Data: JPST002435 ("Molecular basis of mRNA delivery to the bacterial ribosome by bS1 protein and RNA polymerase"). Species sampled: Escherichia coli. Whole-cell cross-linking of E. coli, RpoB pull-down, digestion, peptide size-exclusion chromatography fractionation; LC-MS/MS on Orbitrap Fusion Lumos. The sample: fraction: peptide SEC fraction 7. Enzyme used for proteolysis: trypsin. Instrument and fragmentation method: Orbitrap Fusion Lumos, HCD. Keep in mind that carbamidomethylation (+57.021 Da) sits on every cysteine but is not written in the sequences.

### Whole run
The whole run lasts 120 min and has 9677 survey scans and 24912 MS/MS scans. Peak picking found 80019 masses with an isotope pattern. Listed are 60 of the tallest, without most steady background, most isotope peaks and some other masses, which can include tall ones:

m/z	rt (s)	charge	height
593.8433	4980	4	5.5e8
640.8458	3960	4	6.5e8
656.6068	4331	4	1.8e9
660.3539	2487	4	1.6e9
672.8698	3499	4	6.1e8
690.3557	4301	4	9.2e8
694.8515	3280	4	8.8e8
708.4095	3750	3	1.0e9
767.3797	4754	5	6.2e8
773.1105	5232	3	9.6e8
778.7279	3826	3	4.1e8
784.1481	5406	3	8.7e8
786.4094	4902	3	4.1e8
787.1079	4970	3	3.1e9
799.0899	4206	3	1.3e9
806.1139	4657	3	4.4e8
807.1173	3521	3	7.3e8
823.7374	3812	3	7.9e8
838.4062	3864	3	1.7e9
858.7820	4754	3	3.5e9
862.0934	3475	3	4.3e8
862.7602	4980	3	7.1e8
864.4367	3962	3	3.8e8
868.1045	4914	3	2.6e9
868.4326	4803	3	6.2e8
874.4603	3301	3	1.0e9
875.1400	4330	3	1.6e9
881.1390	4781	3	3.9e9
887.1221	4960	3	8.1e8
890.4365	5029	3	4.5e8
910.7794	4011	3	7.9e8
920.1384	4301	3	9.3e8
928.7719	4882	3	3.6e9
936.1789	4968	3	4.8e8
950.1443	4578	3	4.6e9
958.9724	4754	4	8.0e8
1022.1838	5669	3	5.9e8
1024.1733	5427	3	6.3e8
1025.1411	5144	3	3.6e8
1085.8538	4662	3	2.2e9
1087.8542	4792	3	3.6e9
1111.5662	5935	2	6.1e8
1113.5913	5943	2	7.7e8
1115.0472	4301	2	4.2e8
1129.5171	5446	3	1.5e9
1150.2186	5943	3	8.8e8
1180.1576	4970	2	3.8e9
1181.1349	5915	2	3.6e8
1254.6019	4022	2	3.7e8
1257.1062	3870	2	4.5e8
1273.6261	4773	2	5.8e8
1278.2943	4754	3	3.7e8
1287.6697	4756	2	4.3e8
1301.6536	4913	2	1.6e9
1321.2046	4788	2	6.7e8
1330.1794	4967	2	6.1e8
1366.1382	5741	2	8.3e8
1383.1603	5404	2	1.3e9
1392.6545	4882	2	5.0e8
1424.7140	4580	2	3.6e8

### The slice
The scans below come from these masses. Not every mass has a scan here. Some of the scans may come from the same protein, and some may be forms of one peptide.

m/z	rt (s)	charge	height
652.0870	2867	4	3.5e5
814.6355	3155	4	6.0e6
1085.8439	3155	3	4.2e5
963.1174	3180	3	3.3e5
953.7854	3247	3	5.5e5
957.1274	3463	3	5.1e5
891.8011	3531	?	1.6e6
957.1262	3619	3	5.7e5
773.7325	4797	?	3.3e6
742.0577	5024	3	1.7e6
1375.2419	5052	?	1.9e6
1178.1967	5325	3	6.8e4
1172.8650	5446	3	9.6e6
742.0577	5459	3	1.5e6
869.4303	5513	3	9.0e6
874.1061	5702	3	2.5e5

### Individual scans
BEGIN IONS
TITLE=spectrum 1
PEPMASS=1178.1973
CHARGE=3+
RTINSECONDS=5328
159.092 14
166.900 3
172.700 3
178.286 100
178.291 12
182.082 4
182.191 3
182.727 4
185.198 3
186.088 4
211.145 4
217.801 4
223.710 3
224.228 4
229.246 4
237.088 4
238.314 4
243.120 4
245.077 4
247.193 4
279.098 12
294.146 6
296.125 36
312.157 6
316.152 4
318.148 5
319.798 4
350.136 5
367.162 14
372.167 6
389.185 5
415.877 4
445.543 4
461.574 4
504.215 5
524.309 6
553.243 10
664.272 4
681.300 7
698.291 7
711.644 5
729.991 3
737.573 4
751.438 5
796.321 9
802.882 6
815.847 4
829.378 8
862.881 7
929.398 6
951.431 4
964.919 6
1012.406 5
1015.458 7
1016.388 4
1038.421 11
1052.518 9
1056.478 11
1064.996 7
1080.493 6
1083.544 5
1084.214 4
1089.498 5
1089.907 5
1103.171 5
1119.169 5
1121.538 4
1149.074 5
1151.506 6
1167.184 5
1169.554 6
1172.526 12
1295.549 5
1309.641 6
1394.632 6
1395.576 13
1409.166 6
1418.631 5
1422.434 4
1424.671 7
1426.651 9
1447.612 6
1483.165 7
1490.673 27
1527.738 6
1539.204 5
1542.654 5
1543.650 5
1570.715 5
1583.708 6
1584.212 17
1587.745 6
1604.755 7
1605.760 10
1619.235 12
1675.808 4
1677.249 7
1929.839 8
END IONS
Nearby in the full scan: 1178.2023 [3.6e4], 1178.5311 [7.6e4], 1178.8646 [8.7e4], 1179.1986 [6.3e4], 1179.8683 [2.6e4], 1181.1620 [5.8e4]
Rank 1: VM(ox)AADYENQLDEFSLDAPIVAHENYQWANY 99%
Peak assignments: 159.092 -> imm(W), 182.082 -> y1+, 279.098 -> y2-NH3+, 296.125 -> y2+, 316.152 -> internal-SLD, 318.148 -> b3+, 350.136 -> y3-NH3+, 367.162 -> y3+, 372.167 -> internal-WAN, 389.185 -> b4+, 504.215 -> b5+, 553.243 -> y4+, 664.272 -> y5-NH3+, 681.300 -> y5+, 796.321 -> b7+, 802.882 -> y13++, 1038.421 -> b9+, 1151.506 -> b10+, 1172.526 -> p-NH3+++, 1295.549 -> y10+, 1395.576 -> b12+, 1426.651 -> b25++, 1490.673 -> b26++, 1542.654 -> b13+, 1543.650 -> b13+ isotope, 1583.708 -> b27++, 1584.212 -> b27++ isotope, 1604.755 -> y13+, 1605.760 -> y13+ isotope, 1619.235 -> b28++

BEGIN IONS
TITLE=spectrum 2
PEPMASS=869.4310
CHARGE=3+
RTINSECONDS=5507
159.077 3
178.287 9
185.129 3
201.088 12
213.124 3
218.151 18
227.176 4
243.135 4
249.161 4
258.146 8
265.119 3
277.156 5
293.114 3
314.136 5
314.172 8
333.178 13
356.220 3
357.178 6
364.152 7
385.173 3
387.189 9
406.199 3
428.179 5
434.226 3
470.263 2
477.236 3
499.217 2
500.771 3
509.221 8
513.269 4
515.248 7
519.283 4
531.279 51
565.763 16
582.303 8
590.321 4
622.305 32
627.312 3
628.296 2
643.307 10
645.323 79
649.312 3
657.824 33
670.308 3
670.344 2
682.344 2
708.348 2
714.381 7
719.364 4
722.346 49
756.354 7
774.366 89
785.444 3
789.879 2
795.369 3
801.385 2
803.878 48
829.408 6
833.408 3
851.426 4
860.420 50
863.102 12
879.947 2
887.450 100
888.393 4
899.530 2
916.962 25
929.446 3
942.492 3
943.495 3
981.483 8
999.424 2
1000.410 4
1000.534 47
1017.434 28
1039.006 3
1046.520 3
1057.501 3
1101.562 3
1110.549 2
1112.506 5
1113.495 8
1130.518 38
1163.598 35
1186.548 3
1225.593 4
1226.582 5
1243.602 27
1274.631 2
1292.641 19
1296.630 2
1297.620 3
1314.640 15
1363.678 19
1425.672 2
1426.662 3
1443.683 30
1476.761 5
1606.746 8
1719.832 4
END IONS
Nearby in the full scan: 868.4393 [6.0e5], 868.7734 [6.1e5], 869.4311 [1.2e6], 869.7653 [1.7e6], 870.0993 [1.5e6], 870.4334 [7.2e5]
Rank 1: SAVEQQMNELLAEYLLENPTDAK 99%
Peak assignments: 159.077 -> b2+, 185.129 -> internal-LA, 201.088 -> internal-AE, 218.151 -> y2+, 227.176 -> internal-LL, 243.135 -> internal-EL, 249.161 -> internal-YL-CO, 258.146 -> b3+, 265.119 -> internal-EY-CO, 277.156 -> internal-YL, 293.114 -> internal-EY, 314.136 -> internal-PTD, 314.172 -> internal-LAE, 333.178 -> y3+, 356.220 -> internal-ELL, 357.178 -> internal-VEQ, 364.152 -> internal-AEY, 385.173 -> internal-PTDA, 387.189 -> b4+, 406.199 -> internal-EYL, 428.179 -> internal-NPTD, 434.226 -> y4+, 470.263 -> internal-NELL, 477.236 -> internal-LAEY, 500.771 -> y9++, 513.269 -> y5-H2O+, 515.248 -> b5+, 519.283 -> internal-EYLL, 531.279 -> y5+, 582.303 -> y10++, 627.312 -> y6-H2O+, 628.296 -> y6-NH3+, 643.307 -> b6+, 645.323 -> y6+, 682.344 -> y12++, 756.354 -> y7-H2O+, 774.366 -> y7+, 887.450 -> y8+, 888.393 -> b8+, 916.962 -> y16++, 999.424 -> b9-H2O+, 1000.410 -> b9-NH3+, 1000.534 -> y9+, 1017.434 -> b9+, 1046.520 -> y18++, 1110.549 -> y19++, 1112.506 -> b10-H2O+, 1113.495 -> b10-NH3+, 1130.518 -> b10+, 1163.598 -> y10+, 1225.593 -> b11-H2O+, 1226.582 -> b11-NH3+, 1243.602 -> b11+, 1274.631 -> y11-H2O+, 1292.641 -> y11+, 1296.630 -> b12-H2O+, 1297.620 -> b12-NH3+, 1314.640 -> b12+, 1363.678 -> y12+, 1425.672 -> b13-H2O+, 1426.662 -> b13-NH3+, 1443.683 -> b13+, 1476.761 -> y13+, 1606.746 -> b14+, 1719.832 -> b15+
Apparently also in the isolation window: TDLDKLVIEMETNGTIDPEEAIR, charge 3, m/z 868.11; its peaks: 714.381 -> y6+, 785.444 -> b7+, 829.408 -> y7+, 942.492 -> y8+

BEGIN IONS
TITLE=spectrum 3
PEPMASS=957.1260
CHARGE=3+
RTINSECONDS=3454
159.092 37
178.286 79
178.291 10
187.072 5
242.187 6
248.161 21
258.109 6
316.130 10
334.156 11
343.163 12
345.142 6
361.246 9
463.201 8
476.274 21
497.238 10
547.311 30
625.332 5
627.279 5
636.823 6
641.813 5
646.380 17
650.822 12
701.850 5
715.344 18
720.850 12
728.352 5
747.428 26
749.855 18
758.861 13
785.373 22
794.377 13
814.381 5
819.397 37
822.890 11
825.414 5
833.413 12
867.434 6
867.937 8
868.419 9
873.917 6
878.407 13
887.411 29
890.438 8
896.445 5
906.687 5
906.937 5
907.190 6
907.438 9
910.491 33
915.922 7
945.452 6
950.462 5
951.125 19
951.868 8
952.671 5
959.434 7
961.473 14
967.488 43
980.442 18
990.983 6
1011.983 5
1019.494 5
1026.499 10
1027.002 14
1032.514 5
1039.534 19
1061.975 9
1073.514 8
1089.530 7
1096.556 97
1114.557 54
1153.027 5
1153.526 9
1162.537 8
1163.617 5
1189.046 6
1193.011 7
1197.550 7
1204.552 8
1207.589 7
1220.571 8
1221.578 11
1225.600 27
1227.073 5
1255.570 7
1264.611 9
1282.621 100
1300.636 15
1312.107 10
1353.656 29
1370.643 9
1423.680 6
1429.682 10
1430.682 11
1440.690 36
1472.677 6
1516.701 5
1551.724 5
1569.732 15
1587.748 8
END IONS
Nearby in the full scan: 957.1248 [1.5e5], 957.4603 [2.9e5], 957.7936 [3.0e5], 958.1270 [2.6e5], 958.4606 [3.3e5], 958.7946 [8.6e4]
Rank 1: AAGE(me)KPENGVFWESAGEGEYTVADITK 75% or AAGEKPE(me)NGVFWESAGEGEYTVADITK 10%
Too few site-determining ions to place the modification firmly.
Peak assignments for the leading candidate: 159.092 -> imm(W), 187.072 -> internal-GE, 248.161 -> y2+, 258.109 -> internal-AGE, 316.130 -> internal-WE, 334.156 -> internal-FW, 343.163 -> b4+, 345.142 -> internal-ESAG, 361.246 -> y3+, 463.201 -> internal-FWE, 476.274 -> y4+, 497.238 -> internal-PENGV, 547.311 -> y5+, 641.813 -> y12++, 646.380 -> y6+, 650.822 -> b12++, 715.344 -> b13++, 720.850 -> y14++, 747.428 -> y7+, 749.855 -> b14-H2O++, 758.861 -> b14++, 785.373 -> y15++, 794.377 -> b15++, 814.381 -> b16-NH3++, 822.890 -> b16++, 868.419 -> b9+, 878.407 -> y16++, 887.411 -> b17++, 910.491 -> y8+, 915.922 -> b18++, 950.462 -> b10-NH3+, 951.125 -> p-H2O+++, 967.488 -> b10+, 980.442 -> b19++, 1039.534 -> y9+, 1061.975 -> b20++, 1096.556 -> y10+, 1114.557 -> b11+, 1153.027 -> b22-H2O++, 1153.526 -> b22-NH3++, 1189.046 -> b23-NH3++, 1197.550 -> b23++, 1207.589 -> y11-H2O+, 1225.600 -> y11+, 1264.611 -> y12-H2O+, 1282.621 -> y12+, 1300.636 -> b12+, 1353.656 -> y13+, 1429.682 -> b13+, 1430.682 -> b13+ isotope, 1440.690 -> y14+, 1516.701 -> b14+, 1551.724 -> y15-H2O+, 1569.732 -> y15+, 1587.748 -> b15+

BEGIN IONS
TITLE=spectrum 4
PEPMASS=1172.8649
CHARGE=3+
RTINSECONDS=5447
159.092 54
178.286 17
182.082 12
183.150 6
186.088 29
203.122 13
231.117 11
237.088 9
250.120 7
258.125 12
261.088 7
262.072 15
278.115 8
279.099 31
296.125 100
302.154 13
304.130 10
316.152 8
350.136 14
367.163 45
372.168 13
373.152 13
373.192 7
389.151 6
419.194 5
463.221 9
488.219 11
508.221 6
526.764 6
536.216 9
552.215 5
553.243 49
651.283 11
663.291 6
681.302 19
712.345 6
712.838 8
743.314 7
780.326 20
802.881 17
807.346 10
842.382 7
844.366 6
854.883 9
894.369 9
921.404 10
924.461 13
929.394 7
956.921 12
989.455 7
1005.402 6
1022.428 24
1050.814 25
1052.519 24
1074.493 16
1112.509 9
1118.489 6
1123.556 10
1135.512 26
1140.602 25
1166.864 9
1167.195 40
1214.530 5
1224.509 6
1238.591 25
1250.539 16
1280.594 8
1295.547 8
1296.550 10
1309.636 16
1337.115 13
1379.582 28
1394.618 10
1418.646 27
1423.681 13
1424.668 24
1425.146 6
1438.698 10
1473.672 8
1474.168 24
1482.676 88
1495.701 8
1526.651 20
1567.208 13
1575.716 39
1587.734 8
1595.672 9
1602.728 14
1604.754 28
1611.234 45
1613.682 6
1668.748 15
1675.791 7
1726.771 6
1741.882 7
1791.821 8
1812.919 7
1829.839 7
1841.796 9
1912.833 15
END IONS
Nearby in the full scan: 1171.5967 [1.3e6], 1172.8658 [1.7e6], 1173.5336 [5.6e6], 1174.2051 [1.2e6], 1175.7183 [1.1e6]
Against scan 1, the neutral mass is about 16.00 Da lighter. The peaks in common include scan 1's y1+, y2+, y3+, y4+, y5+, y10+, y13+ and y13++. Shifted by that mass: that scan's b3+ to 302.154, b4+ to 373.192, b5+ to 488.219, b7+ to 780.326, b9+ to 1022.428.
Rank 1: VMAADYENQLDEFSLDAPIVAHENYQWANY 99%
Peak assignments: 159.092 -> imm(W), 182.082 -> y1+, 186.088 -> internal-AN, 203.122 -> a2+, 231.117 -> b2+, 258.125 -> internal-WA, 278.115 -> y2-H2O+, 279.099 -> y2-NH3+, 296.125 -> y2+, 302.154 -> b3+, 316.152 -> internal-SLD, 350.136 -> y3-NH3+, 367.163 -> y3+, 372.168 -> internal-WAN, 373.192 -> b4+, 389.151 -> internal-MAAD, 463.221 -> internal-FSLD, 488.219 -> b5+, 536.216 -> y4-NH3+, 553.243 -> y4+, 651.283 -> b6+, 681.302 -> y5+, 780.326 -> b7+, 802.881 -> y13++, 844.366 -> y6+, 894.369 -> b8+, 1005.402 -> b9-NH3+, 1022.428 -> b9+, 1118.489 -> b10-NH3+, 1135.512 -> b10+, 1166.864 -> p-H2O+++, 1167.195 -> p-NH3+++, 1224.509 -> y9+, 1250.539 -> b11+, 1295.547 -> y10+, 1296.550 -> y10+ isotope, 1337.115 -> b24++, 1379.582 -> b12+, 1394.618 -> y11+, 1418.646 -> b25++, 1425.146 -> y24-NH3++, 1473.672 -> b26-H2O++, 1474.168 -> b26-NH3++, 1482.676 -> b26++, 1526.651 -> b13+, 1567.208 -> b27-NH3++, 1575.716 -> b27++, 1587.734 -> y13-NH3+, 1595.672 -> b14-H2O+, 1602.728 -> b28-NH3++, 1604.754 -> y13+, 1611.234 -> b28++, 1613.682 -> b14+, 1675.791 -> y14+, 1726.771 -> b15+, 1841.796 -> b16+, 1912.833 -> b17+

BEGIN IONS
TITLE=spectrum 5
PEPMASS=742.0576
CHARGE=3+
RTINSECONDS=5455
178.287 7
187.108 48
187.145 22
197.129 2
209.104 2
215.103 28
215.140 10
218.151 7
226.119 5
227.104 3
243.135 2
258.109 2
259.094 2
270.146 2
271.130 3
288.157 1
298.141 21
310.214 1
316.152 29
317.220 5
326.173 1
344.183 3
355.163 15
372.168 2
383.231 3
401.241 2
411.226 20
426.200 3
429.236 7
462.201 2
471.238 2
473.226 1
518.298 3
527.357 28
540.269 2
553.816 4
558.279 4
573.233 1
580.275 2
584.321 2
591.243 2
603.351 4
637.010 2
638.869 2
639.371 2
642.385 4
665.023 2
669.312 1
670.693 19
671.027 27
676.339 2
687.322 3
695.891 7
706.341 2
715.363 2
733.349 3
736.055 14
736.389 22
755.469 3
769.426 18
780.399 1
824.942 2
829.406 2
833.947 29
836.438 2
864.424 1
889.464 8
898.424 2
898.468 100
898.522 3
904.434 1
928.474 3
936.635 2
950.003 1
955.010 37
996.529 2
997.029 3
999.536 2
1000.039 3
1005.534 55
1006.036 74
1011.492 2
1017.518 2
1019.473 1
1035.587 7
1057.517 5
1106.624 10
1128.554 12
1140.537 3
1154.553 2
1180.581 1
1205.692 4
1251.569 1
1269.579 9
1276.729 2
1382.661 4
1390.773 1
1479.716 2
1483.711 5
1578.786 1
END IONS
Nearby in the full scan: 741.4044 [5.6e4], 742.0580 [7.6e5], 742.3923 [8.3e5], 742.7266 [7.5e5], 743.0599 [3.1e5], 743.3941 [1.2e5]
Rank 1: DVTIEEFNAVAHE(me)LDPIVAK 90%
Peak assignments: 187.108 -> a2+, 187.145 -> internal-TI-CO, 197.129 -> internal-TI-H2O, 209.104 -> internal-AH, 215.103 -> b2+, 215.140 -> internal-TI, 218.151 -> y2+, 243.135 -> internal-IE, 259.094 -> internal-EE, 288.157 -> a3+, 298.141 -> b3-H2O+, 310.214 -> internal-PIV, 316.152 -> b3+, 317.220 -> y3+, 326.173 -> internal-LDP, 344.183 -> internal-TIE, 401.241 -> a4+, 411.226 -> b4-H2O+, 429.236 -> b4+, 462.201 -> internal-EFNA, 473.226 -> internal-TIEE, 518.298 -> y9++, 527.357 -> y5+, 540.269 -> b5-H2O+, 553.816 -> y10++, 558.279 -> b5+, 603.351 -> y11++, 637.010 -> y17+++, 638.869 -> y12++, 639.371 -> y12++ isotope, 642.385 -> y6+, 669.312 -> b6-H2O+, 670.693 -> y18+++, 671.027 -> y18+++ isotope, 687.322 -> b6+, 695.891 -> y13++, 736.055 -> p-H2O+++, 736.389 -> p-NH3+++, 755.469 -> y7+, 769.426 -> y14++, 824.942 -> y15-H2O++, 833.947 -> y15++, 889.464 -> y16-H2O++, 898.468 -> y16++, 898.522 -> y8+, 955.010 -> y17++, 996.529 -> y18-H2O++, 997.029 -> y18-NH3++, 1005.534 -> y18++, 1006.036 -> y18++ isotope, 1019.473 -> b9+, 1035.587 -> y9+, 1106.624 -> y10+, 1205.692 -> y11+, 1276.729 -> y12+, 1390.773 -> y13+

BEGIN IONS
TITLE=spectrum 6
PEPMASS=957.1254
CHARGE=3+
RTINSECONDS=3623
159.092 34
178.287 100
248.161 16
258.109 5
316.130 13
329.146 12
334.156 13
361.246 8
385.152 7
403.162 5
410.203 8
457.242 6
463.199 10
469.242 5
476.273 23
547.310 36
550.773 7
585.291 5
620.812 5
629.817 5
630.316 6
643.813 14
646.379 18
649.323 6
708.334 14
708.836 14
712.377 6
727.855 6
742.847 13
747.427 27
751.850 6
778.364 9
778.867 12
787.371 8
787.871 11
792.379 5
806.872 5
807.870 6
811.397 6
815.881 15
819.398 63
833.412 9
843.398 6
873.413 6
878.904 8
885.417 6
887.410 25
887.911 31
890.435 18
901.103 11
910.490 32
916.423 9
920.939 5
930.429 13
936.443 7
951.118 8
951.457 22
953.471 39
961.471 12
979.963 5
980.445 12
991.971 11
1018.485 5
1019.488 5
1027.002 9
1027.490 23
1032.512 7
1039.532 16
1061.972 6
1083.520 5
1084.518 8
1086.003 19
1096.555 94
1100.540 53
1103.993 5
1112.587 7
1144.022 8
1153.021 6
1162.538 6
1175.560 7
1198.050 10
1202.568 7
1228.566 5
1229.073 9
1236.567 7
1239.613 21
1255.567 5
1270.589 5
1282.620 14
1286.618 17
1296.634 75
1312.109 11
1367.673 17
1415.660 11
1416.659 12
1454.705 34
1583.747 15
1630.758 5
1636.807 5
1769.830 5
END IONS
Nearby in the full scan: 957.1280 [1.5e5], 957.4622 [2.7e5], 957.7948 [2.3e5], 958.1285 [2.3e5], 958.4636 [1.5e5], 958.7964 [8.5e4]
Rank 1: AAGEKPENGVFWESAGE(me)GEYTVADITK 90%
Peak assignments: 159.092 -> imm(W), 248.161 -> y2+, 258.109 -> internal-AGE, 316.130 -> internal-WE, 329.146 -> b4+, 334.156 -> internal-FW, 361.246 -> y3+, 385.152 -> internal-WES-H2O, 403.162 -> internal-WES, 457.242 -> b5+, 463.199 -> internal-FWE, 469.242 -> internal-KPEN, 476.273 -> y4+, 547.310 -> y5+, 550.773 -> b11++, 643.813 -> b12++, 646.379 -> y6+, 708.334 -> b13++, 708.836 -> b13++ isotope, 727.855 -> y14++, 742.847 -> b14-H2O++, 747.427 -> y7+, 751.850 -> b14++, 778.364 -> b15-H2O++, 778.867 -> b15-H2O++ isotope, 787.371 -> b15++, 787.871 -> b15++ isotope, 792.379 -> y15++, 806.872 -> b16-H2O++, 815.881 -> b16++, 878.904 -> b17-NH3++, 885.417 -> y16++, 887.410 -> b17++, 887.911 -> b17++ isotope, 910.490 -> y8+, 936.443 -> b10-NH3+, 951.118 -> p-H2O+++, 951.457 -> p-NH3+++, 953.471 -> b10+, 980.445 -> b19++, 1039.532 -> y9+, 1061.972 -> b20++, 1083.520 -> b11-NH3+, 1096.555 -> y10+, 1100.540 -> b11+, 1103.993 -> b21-NH3++, 1153.021 -> b22-H2O++, 1198.050 -> y22-H2O++, 1239.613 -> y11+, 1286.618 -> b12+, 1296.634 -> y12+, 1367.673 -> y13+, 1415.660 -> b13+, 1416.659 -> b13+ isotope, 1454.705 -> y14+, 1583.747 -> y15+, 1630.758 -> b16+, 1769.830 -> y16+

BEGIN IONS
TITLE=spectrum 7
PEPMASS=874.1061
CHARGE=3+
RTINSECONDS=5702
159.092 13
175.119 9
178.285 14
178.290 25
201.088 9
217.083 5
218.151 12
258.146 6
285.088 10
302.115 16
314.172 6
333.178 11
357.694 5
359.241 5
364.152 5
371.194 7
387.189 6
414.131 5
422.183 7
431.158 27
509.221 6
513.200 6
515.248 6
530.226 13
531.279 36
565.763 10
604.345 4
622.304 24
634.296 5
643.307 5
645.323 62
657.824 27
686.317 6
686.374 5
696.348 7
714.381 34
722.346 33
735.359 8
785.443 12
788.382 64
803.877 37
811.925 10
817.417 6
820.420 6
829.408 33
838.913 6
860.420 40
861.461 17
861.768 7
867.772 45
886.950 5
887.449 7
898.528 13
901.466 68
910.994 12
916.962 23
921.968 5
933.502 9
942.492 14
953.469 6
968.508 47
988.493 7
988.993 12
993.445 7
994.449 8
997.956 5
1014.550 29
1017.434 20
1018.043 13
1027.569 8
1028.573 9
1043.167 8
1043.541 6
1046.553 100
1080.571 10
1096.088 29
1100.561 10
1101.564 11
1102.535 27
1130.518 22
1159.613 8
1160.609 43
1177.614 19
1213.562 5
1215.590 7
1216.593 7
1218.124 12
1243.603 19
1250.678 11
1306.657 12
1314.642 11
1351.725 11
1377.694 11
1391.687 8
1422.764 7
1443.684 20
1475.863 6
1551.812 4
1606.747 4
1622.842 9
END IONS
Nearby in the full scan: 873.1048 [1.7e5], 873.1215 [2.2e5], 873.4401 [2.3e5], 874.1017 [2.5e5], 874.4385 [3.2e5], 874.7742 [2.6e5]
Relative to scan 2, the neutral mass is about 14.03 Da heavier. The peaks in common include scan 2's b11+, b12+, b13+, b14+, y2+, y3+, y5+ and y6+. Moved by the same mass: that scan's y7+ to 788.382, y8+ to 901.466, y9+ to 1014.550, y10+ to 1177.614, y11+ to 1306.657.
Rank 1: SAVEQQMNELLAEYLLE(me)NPTDAK 90%
Peak assignments: 218.151 -> y2+, 258.146 -> b3+, 314.172 -> internal-LAE, 333.178 -> y3+, 364.152 -> internal-AEY, 371.194 -> internal-LE(me)N, 387.189 -> b4+, 515.248 -> b5+, 531.279 -> y5+, 643.307 -> b6+, 645.323 -> y6+, 788.382 -> y7+, 901.466 -> y8+, 1014.550 -> y9+, 1017.434 -> b9+, 1130.518 -> b10+, 1159.613 -> y10-H2O+, 1177.614 -> y10+, 1243.603 -> b11+, 1306.657 -> y11+, 1314.642 -> b12+, 1377.694 -> y12+, 1443.684 -> b13+, 1606.747 -> b14+

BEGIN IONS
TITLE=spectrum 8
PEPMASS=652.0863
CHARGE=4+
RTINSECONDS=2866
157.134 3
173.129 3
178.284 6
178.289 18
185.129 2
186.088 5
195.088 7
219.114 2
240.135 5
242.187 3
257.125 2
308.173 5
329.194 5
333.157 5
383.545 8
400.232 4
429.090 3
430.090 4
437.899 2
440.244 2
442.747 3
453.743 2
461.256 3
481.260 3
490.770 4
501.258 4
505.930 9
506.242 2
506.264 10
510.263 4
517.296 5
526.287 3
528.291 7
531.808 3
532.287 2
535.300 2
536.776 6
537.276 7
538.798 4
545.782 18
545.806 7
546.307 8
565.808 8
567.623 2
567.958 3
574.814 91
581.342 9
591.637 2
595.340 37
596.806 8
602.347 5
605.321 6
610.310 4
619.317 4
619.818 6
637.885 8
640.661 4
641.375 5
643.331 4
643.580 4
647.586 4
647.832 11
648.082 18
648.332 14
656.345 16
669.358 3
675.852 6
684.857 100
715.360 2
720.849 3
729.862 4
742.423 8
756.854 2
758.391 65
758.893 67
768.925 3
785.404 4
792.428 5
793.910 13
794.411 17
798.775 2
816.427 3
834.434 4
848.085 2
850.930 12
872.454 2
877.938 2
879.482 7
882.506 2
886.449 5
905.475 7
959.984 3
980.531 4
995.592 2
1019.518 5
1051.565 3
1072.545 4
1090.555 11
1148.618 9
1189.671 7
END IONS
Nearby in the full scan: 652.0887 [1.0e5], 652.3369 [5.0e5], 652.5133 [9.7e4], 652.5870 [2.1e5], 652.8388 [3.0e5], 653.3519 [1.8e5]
Rank 1: EKTQSLFANAFGYPATHTIQAPGR 99%
Peak assignments: 186.088 -> internal-AN, 219.114 -> internal-FA, 240.135 -> b2-H2O+, 257.125 -> internal-ANA, 329.194 -> y3+, 333.157 -> internal-FAN, 383.545 -> y11+++, 400.232 -> y4+, 437.899 -> y12+++, 440.244 -> y8++, 490.770 -> y9++, 501.258 -> b9-H2O++, 505.930 -> y14+++, 506.264 -> y14+++ isotope, 510.263 -> b9++, 526.287 -> y10++, 528.291 -> y5+, 536.776 -> b10-H2O++, 537.276 -> b10-H2O++ isotope, 545.782 -> b10++, 565.808 -> y11-H2O++, 567.623 -> y16+++, 567.958 -> y16+++ isotope, 574.814 -> y11++, 610.310 -> b11-H2O++, 619.317 -> b11++, 641.375 -> y6+, 647.586 -> p-H2O++++, 647.832 -> b12++, 648.332 -> b12++ isotope, 656.345 -> y12++, 669.358 -> b6-H2O+, 675.852 -> y13-H2O++, 684.857 -> y13++, 720.849 -> b13-NH3++, 742.423 -> y7+, 758.391 -> y14++, 758.893 -> y14++ isotope, 793.910 -> y15++, 794.411 -> y15++ isotope, 816.427 -> b7-H2O+, 834.434 -> b7+, 850.930 -> y16++, 877.938 -> y17-NH3++, 879.482 -> y8+, 886.449 -> y17++, 905.475 -> b8+, 959.984 -> y18++, 980.531 -> y9+, 1019.518 -> b9+, 1051.565 -> y10+, 1072.545 -> b10-H2O+, 1090.555 -> b10+, 1148.618 -> y11+

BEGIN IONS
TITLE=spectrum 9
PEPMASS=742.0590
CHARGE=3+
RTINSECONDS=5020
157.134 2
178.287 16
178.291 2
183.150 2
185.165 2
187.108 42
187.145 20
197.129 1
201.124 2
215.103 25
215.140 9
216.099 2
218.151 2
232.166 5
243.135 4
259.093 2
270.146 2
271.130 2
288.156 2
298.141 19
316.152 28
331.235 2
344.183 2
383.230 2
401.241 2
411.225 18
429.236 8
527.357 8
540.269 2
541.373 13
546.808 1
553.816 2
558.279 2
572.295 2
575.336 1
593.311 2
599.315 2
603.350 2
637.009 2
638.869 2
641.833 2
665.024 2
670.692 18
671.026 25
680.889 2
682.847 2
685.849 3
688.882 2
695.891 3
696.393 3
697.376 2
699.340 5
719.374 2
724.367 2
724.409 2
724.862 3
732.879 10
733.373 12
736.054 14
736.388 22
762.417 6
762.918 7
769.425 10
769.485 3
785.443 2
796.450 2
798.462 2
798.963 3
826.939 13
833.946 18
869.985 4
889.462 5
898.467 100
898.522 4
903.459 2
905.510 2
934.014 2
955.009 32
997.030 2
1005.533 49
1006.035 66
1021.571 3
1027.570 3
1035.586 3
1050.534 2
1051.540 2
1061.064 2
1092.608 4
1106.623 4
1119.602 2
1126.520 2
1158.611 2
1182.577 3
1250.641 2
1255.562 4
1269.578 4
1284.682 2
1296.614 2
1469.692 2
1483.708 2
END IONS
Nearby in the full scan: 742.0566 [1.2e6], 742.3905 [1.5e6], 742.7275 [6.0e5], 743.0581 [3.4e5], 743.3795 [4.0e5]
Rank 1: unassigned

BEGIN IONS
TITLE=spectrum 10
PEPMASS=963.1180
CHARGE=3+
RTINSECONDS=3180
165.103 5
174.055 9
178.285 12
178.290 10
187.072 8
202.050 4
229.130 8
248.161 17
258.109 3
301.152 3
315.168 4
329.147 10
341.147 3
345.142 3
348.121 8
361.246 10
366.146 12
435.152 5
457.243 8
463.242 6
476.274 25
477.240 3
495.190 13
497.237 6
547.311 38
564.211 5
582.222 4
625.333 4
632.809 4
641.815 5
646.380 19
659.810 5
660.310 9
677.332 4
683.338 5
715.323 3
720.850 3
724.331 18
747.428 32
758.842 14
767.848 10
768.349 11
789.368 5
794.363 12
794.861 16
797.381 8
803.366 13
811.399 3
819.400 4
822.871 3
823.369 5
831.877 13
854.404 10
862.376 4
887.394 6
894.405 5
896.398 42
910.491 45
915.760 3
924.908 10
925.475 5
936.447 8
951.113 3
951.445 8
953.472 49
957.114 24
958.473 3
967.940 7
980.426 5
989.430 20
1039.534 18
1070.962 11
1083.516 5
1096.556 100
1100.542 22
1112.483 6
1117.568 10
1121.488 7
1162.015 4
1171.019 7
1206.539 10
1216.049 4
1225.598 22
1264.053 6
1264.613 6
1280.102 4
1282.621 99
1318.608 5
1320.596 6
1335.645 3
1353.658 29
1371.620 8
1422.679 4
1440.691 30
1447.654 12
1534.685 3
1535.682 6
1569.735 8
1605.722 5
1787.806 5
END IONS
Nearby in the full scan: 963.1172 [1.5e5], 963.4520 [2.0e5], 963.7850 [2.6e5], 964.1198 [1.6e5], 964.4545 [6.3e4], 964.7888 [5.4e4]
Against scan 6, this peptide measures about 17.98 Da heavier. Recurring here: scan 6's y3+, y4+, y5+, y6+, y7+, y8+, y9+ and y10+. Moved by the same mass, divided by the ion's charge: that scan's b17++ to 896.398, b19++ to 989.430, b20++ to 1070.962, y16+ to 1787.806, y16++ to 894.405.
Rank 1: AAGEKPENGVFW(diox)ESAGEGEYTVADITK 90%
Peak assignments: 187.072 -> internal-GE, 248.161 -> y2+, 258.109 -> internal-AGE, 301.152 -> a4+, 315.168 -> internal-GEK, 329.147 -> b4+, 341.147 -> internal-PEN, 345.142 -> internal-ESAG, 348.121 -> internal-W(diox)E, 361.246 -> y3+, 366.146 -> internal-FW(diox), 435.152 -> internal-W(diox)ES, 457.243 -> b5+, 476.274 -> y4+, 477.240 -> b10++, 495.190 -> internal-FW(diox)E, 497.237 -> internal-PENGV, 547.311 -> y5+, 582.222 -> internal-FW(diox)ES, 632.809 -> y12-H2O++, 641.815 -> y12++, 646.380 -> y6+, 659.810 -> b12++, 677.332 -> y13++, 683.338 -> b7+, 715.323 -> b13-H2O++, 720.850 -> y14++, 724.331 -> b13++, 747.428 -> y7+, 758.842 -> b14-H2O++, 767.848 -> b14++, 768.349 -> b14++ isotope, 794.363 -> b15-H2O++, 794.861 -> b15-H2O++ isotope, 797.381 -> b8+, 803.366 -> b15++, 822.871 -> b16-H2O++, 823.369 -> b16-NH3++, 831.877 -> b16++, 854.404 -> b9+, 887.394 -> b17-H2O++, 894.405 -> y16++, 896.398 -> b17++, 910.491 -> y8+, 915.760 -> y25+++, 924.908 -> b18++, 925.475 -> a10+, 936.447 -> b10-NH3+, 953.472 -> b10+, 957.114 -> p-H2O+++, 967.940 -> y17++, 980.426 -> b19-H2O++, 989.430 -> b19++, 1039.534 -> y9+, 1070.962 -> b20++, 1083.516 -> b11-NH3+, 1096.556 -> y10+, 1100.542 -> b11+, 1112.483 -> b21-H2O++, 1121.488 -> b21++, 1162.015 -> b22-H2O++, 1171.019 -> b22++, 1206.539 -> b23++, 1216.049 -> y22++, 1225.598 -> y11+, 1264.053 -> b24++, 1264.613 -> y12-H2O+, 1280.102 -> y23++, 1282.621 -> y12+, 1318.608 -> b12+, 1320.596 -> b25++, 1335.645 -> y13-H2O+, 1353.658 -> y13+, 1422.679 -> y14-H2O+, 1440.691 -> y14+, 1447.654 -> b13+, 1534.685 -> b14+, 1569.735 -> y15+, 1605.722 -> b15+, 1787.806 -> y16+

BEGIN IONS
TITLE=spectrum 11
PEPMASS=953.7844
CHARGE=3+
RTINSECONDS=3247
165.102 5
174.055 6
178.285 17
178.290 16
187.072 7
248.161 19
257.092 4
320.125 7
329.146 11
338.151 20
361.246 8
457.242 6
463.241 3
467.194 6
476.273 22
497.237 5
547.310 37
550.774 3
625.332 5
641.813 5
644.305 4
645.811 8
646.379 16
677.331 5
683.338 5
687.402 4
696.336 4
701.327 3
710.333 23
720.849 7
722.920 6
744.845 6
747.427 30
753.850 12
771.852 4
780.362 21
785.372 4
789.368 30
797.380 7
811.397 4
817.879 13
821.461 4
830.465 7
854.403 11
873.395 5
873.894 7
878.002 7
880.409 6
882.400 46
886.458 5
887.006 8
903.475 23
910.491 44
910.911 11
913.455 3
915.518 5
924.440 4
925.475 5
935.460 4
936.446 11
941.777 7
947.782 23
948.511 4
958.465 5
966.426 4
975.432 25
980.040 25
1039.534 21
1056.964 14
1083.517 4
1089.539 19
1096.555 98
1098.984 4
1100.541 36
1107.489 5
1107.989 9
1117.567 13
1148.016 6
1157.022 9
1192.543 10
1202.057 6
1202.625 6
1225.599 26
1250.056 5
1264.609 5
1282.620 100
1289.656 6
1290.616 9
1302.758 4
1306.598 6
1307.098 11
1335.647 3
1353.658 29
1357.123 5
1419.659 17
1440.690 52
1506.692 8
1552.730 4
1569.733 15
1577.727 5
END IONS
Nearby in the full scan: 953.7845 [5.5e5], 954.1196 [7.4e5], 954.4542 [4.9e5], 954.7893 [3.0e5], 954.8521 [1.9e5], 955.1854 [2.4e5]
Relative to scan 6, this peptide measures about 10.02 Da lighter. The peaks in common include that scan's y3+, y4+, y5+, y6+, y7+, y8+, y9+ and y10+. Shifted by that mass, divided by the ion's charge: that scan's b17++ to 882.400, b19++ to 975.432, b20++ to 1056.964, y16++ to 880.409.
Rank 1: AAGEKPENGVFW(kyn)ESAGEGEYTVADITK 90%
Peak assignments: 187.072 -> internal-GE, 248.161 -> y2+, 320.125 -> internal-W(kyn)E, 329.146 -> b4+, 338.151 -> internal-FW(kyn), 361.246 -> y3+, 457.242 -> b5+, 467.194 -> internal-FW(kyn)E, 476.273 -> y4+, 497.237 -> internal-PENGV, 547.310 -> y5+, 550.774 -> b11++, 641.813 -> y12++, 644.305 -> internal-PENGVF, 645.811 -> b12++, 646.379 -> y6+, 677.331 -> y13++, 683.338 -> b7+, 701.327 -> b13-H2O++, 710.333 -> b13++, 720.849 -> y14++, 744.845 -> b14-H2O++, 747.427 -> y7+, 753.850 -> b14++, 780.362 -> b8-NH3+, 785.372 -> y15++, 789.368 -> b15++, 797.380 -> b8+, 817.879 -> b16++, 854.403 -> b9+, 873.395 -> b17-H2O++, 873.894 -> b17-NH3++, 880.409 -> y16++, 882.400 -> b17++, 910.491 -> y8+, 910.911 -> b18++, 935.460 -> b10-H2O+, 936.446 -> b10-NH3+, 947.782 -> p-H2O+++, 966.426 -> b19-H2O++, 975.432 -> b19++, 1039.534 -> y9+, 1056.964 -> b20++, 1083.517 -> b11-NH3+, 1096.555 -> y10+, 1098.984 -> b21-NH3++, 1100.541 -> b11+, 1107.489 -> b21++, 1107.989 -> b21++ isotope, 1148.016 -> b22-H2O++, 1157.022 -> b22++, 1192.543 -> b23++, 1202.057 -> y22++, 1225.599 -> y11+, 1250.056 -> b24++, 1264.609 -> y12-H2O+, 1282.620 -> y12+, 1290.616 -> b12+, 1306.598 -> b25++, 1307.098 -> b25++ isotope, 1335.647 -> y13-H2O+, 1353.658 -> y13+, 1357.123 -> b26++, 1419.659 -> b13+, 1440.690 -> y14+, 1506.692 -> b14+, 1569.733 -> y15+, 1577.727 -> b15+

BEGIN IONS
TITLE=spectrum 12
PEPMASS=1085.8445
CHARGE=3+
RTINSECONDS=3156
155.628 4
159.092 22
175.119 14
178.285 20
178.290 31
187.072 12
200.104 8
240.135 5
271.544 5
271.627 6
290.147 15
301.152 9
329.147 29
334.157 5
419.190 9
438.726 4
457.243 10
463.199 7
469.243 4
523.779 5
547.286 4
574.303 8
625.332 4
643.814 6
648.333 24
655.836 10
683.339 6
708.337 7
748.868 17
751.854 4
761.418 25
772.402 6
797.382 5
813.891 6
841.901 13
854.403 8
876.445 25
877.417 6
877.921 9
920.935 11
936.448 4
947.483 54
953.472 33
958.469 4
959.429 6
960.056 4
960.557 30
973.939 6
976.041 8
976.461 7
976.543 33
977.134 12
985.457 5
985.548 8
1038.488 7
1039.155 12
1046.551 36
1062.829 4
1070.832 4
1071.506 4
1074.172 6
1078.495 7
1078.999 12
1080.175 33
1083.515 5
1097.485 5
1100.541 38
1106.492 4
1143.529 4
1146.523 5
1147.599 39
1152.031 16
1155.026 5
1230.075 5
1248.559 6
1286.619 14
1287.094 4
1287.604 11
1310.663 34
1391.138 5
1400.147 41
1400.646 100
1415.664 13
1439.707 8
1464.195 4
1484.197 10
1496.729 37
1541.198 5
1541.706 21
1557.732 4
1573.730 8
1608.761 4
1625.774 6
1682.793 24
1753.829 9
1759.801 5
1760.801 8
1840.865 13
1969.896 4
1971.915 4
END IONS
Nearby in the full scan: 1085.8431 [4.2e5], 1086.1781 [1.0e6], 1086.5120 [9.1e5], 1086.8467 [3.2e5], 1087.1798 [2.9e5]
Relative to scan 10, the neutral mass is about 368.18 Da heavier. Shared peaks include that scan's b4+, b5+, b7+, b8+, b9+, b10+ and b11+. Shifted by that mass, divided by the ion's charge: scan 10's y16++ to 1078.495 (y19++ here), y17++ to 1152.031 (y20++ here), y22++ to 1400.147 (y25++ here), y23++ to 1464.195 (y26++ here), y25+++ to 1038.488 (y28+++ here).
Rank 1: AAGEKPENGVFWESAGEGEYTVADITKEDR 99%
Peak assignments: 159.092 -> imm(W), 175.119 -> y1+, 187.072 -> internal-GE, 200.104 -> b3+, 290.147 -> y2+, 301.152 -> a4+, 329.147 -> b4+, 334.157 -> internal-FW, 419.190 -> y3+, 438.726 -> y7++, 457.243 -> b5+, 463.199 -> internal-FWE, 469.243 -> internal-KPEN, 523.779 -> y9++, 547.286 -> y4+, 574.303 -> y10++, 643.814 -> b12++, 648.333 -> y5+, 655.836 -> y11++, 683.339 -> b7+, 708.337 -> b13++, 748.868 -> y13++, 751.854 -> b14++, 761.418 -> y6+, 797.382 -> b8+, 841.901 -> y15++, 854.403 -> b9+, 876.445 -> y7+, 877.417 -> y16++, 877.921 -> y16++ isotope, 920.935 -> y17++, 936.448 -> b10-NH3+, 947.483 -> y8+, 953.472 -> b10+, 985.457 -> y18++, 1038.488 -> y28+++, 1046.551 -> y9+, 1078.495 -> y19++, 1078.999 -> y19++ isotope, 1080.175 -> p-NH3+++, 1083.515 -> b11-NH3+, 1100.541 -> b11+, 1146.523 -> b22-NH3++, 1147.599 -> y10+, 1152.031 -> y20++, 1155.026 -> b22++, 1230.075 -> y22++, 1286.619 -> b12+, 1287.094 -> y23++, 1287.604 -> y23++ isotope, 1310.663 -> y11+, 1391.138 -> y25-H2O++, 1400.147 -> y25++, 1400.646 -> y25++ isotope, 1415.664 -> b13+, 1439.707 -> y12+, 1464.195 -> y26++, 1496.729 -> y13+, 1541.198 -> b29++, 1573.730 -> b15+, 1625.774 -> y14+, 1682.793 -> y15+, 1753.829 -> y16+, 1759.801 -> b17+, 1760.801 -> b17+ isotope, 1840.865 -> y17+, 1969.896 -> y18+

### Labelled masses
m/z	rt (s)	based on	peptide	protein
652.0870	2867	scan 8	EKTQSLFANAFGYPATHTIQAPGR	galK
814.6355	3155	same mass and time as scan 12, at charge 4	AAGEKPENGVFWESAGEGEYTVADITKEDR	htpG
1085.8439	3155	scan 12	AAGEKPENGVFWESAGEGEYTVADITKEDR	htpG
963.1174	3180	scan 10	AAGEKPENGVFW(diox)ESAGEGEYTVADITK	htpG
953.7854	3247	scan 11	AAGEKPENGVFW(kyn)ESAGEGEYTVADITK	htpG
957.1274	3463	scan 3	AAGE(me)KPENGVFWESAGEGEYTVADITK (site uncertain)	htpG
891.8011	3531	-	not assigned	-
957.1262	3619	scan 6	AAGEKPENGVFWESAGE(me)GEYTVADITK	htpG
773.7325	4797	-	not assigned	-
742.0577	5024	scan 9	not assigned	-
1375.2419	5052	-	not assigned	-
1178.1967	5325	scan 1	VM(ox)AADYENQLDEFSLDAPIVAHENYQWANY	galK
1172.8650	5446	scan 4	VMAADYENQLDEFSLDAPIVAHENYQWANY	galK
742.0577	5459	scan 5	DVTIEEFNAVAHE(me)LDPIVAK	galK
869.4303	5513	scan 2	SAVEQQMNELLAEYLLENPTDAK	gyrB
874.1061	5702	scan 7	SAVEQQMNELLAEYLLE(me)NPTDAK	gyrB

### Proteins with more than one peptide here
- Scans 1, 4, 5 and 8: 3 peptides of Galactokinase (galK, P0A6T4). These scans cover residues 5-28, 66-95 and 244-263 of its 382 residues.
- Scans 3, 6, 10, 11 and 12: 2 peptides of Chaperone protein HtpG (htpG, P0A6Z5). These scans cover residues 143-172 of its 624 residues.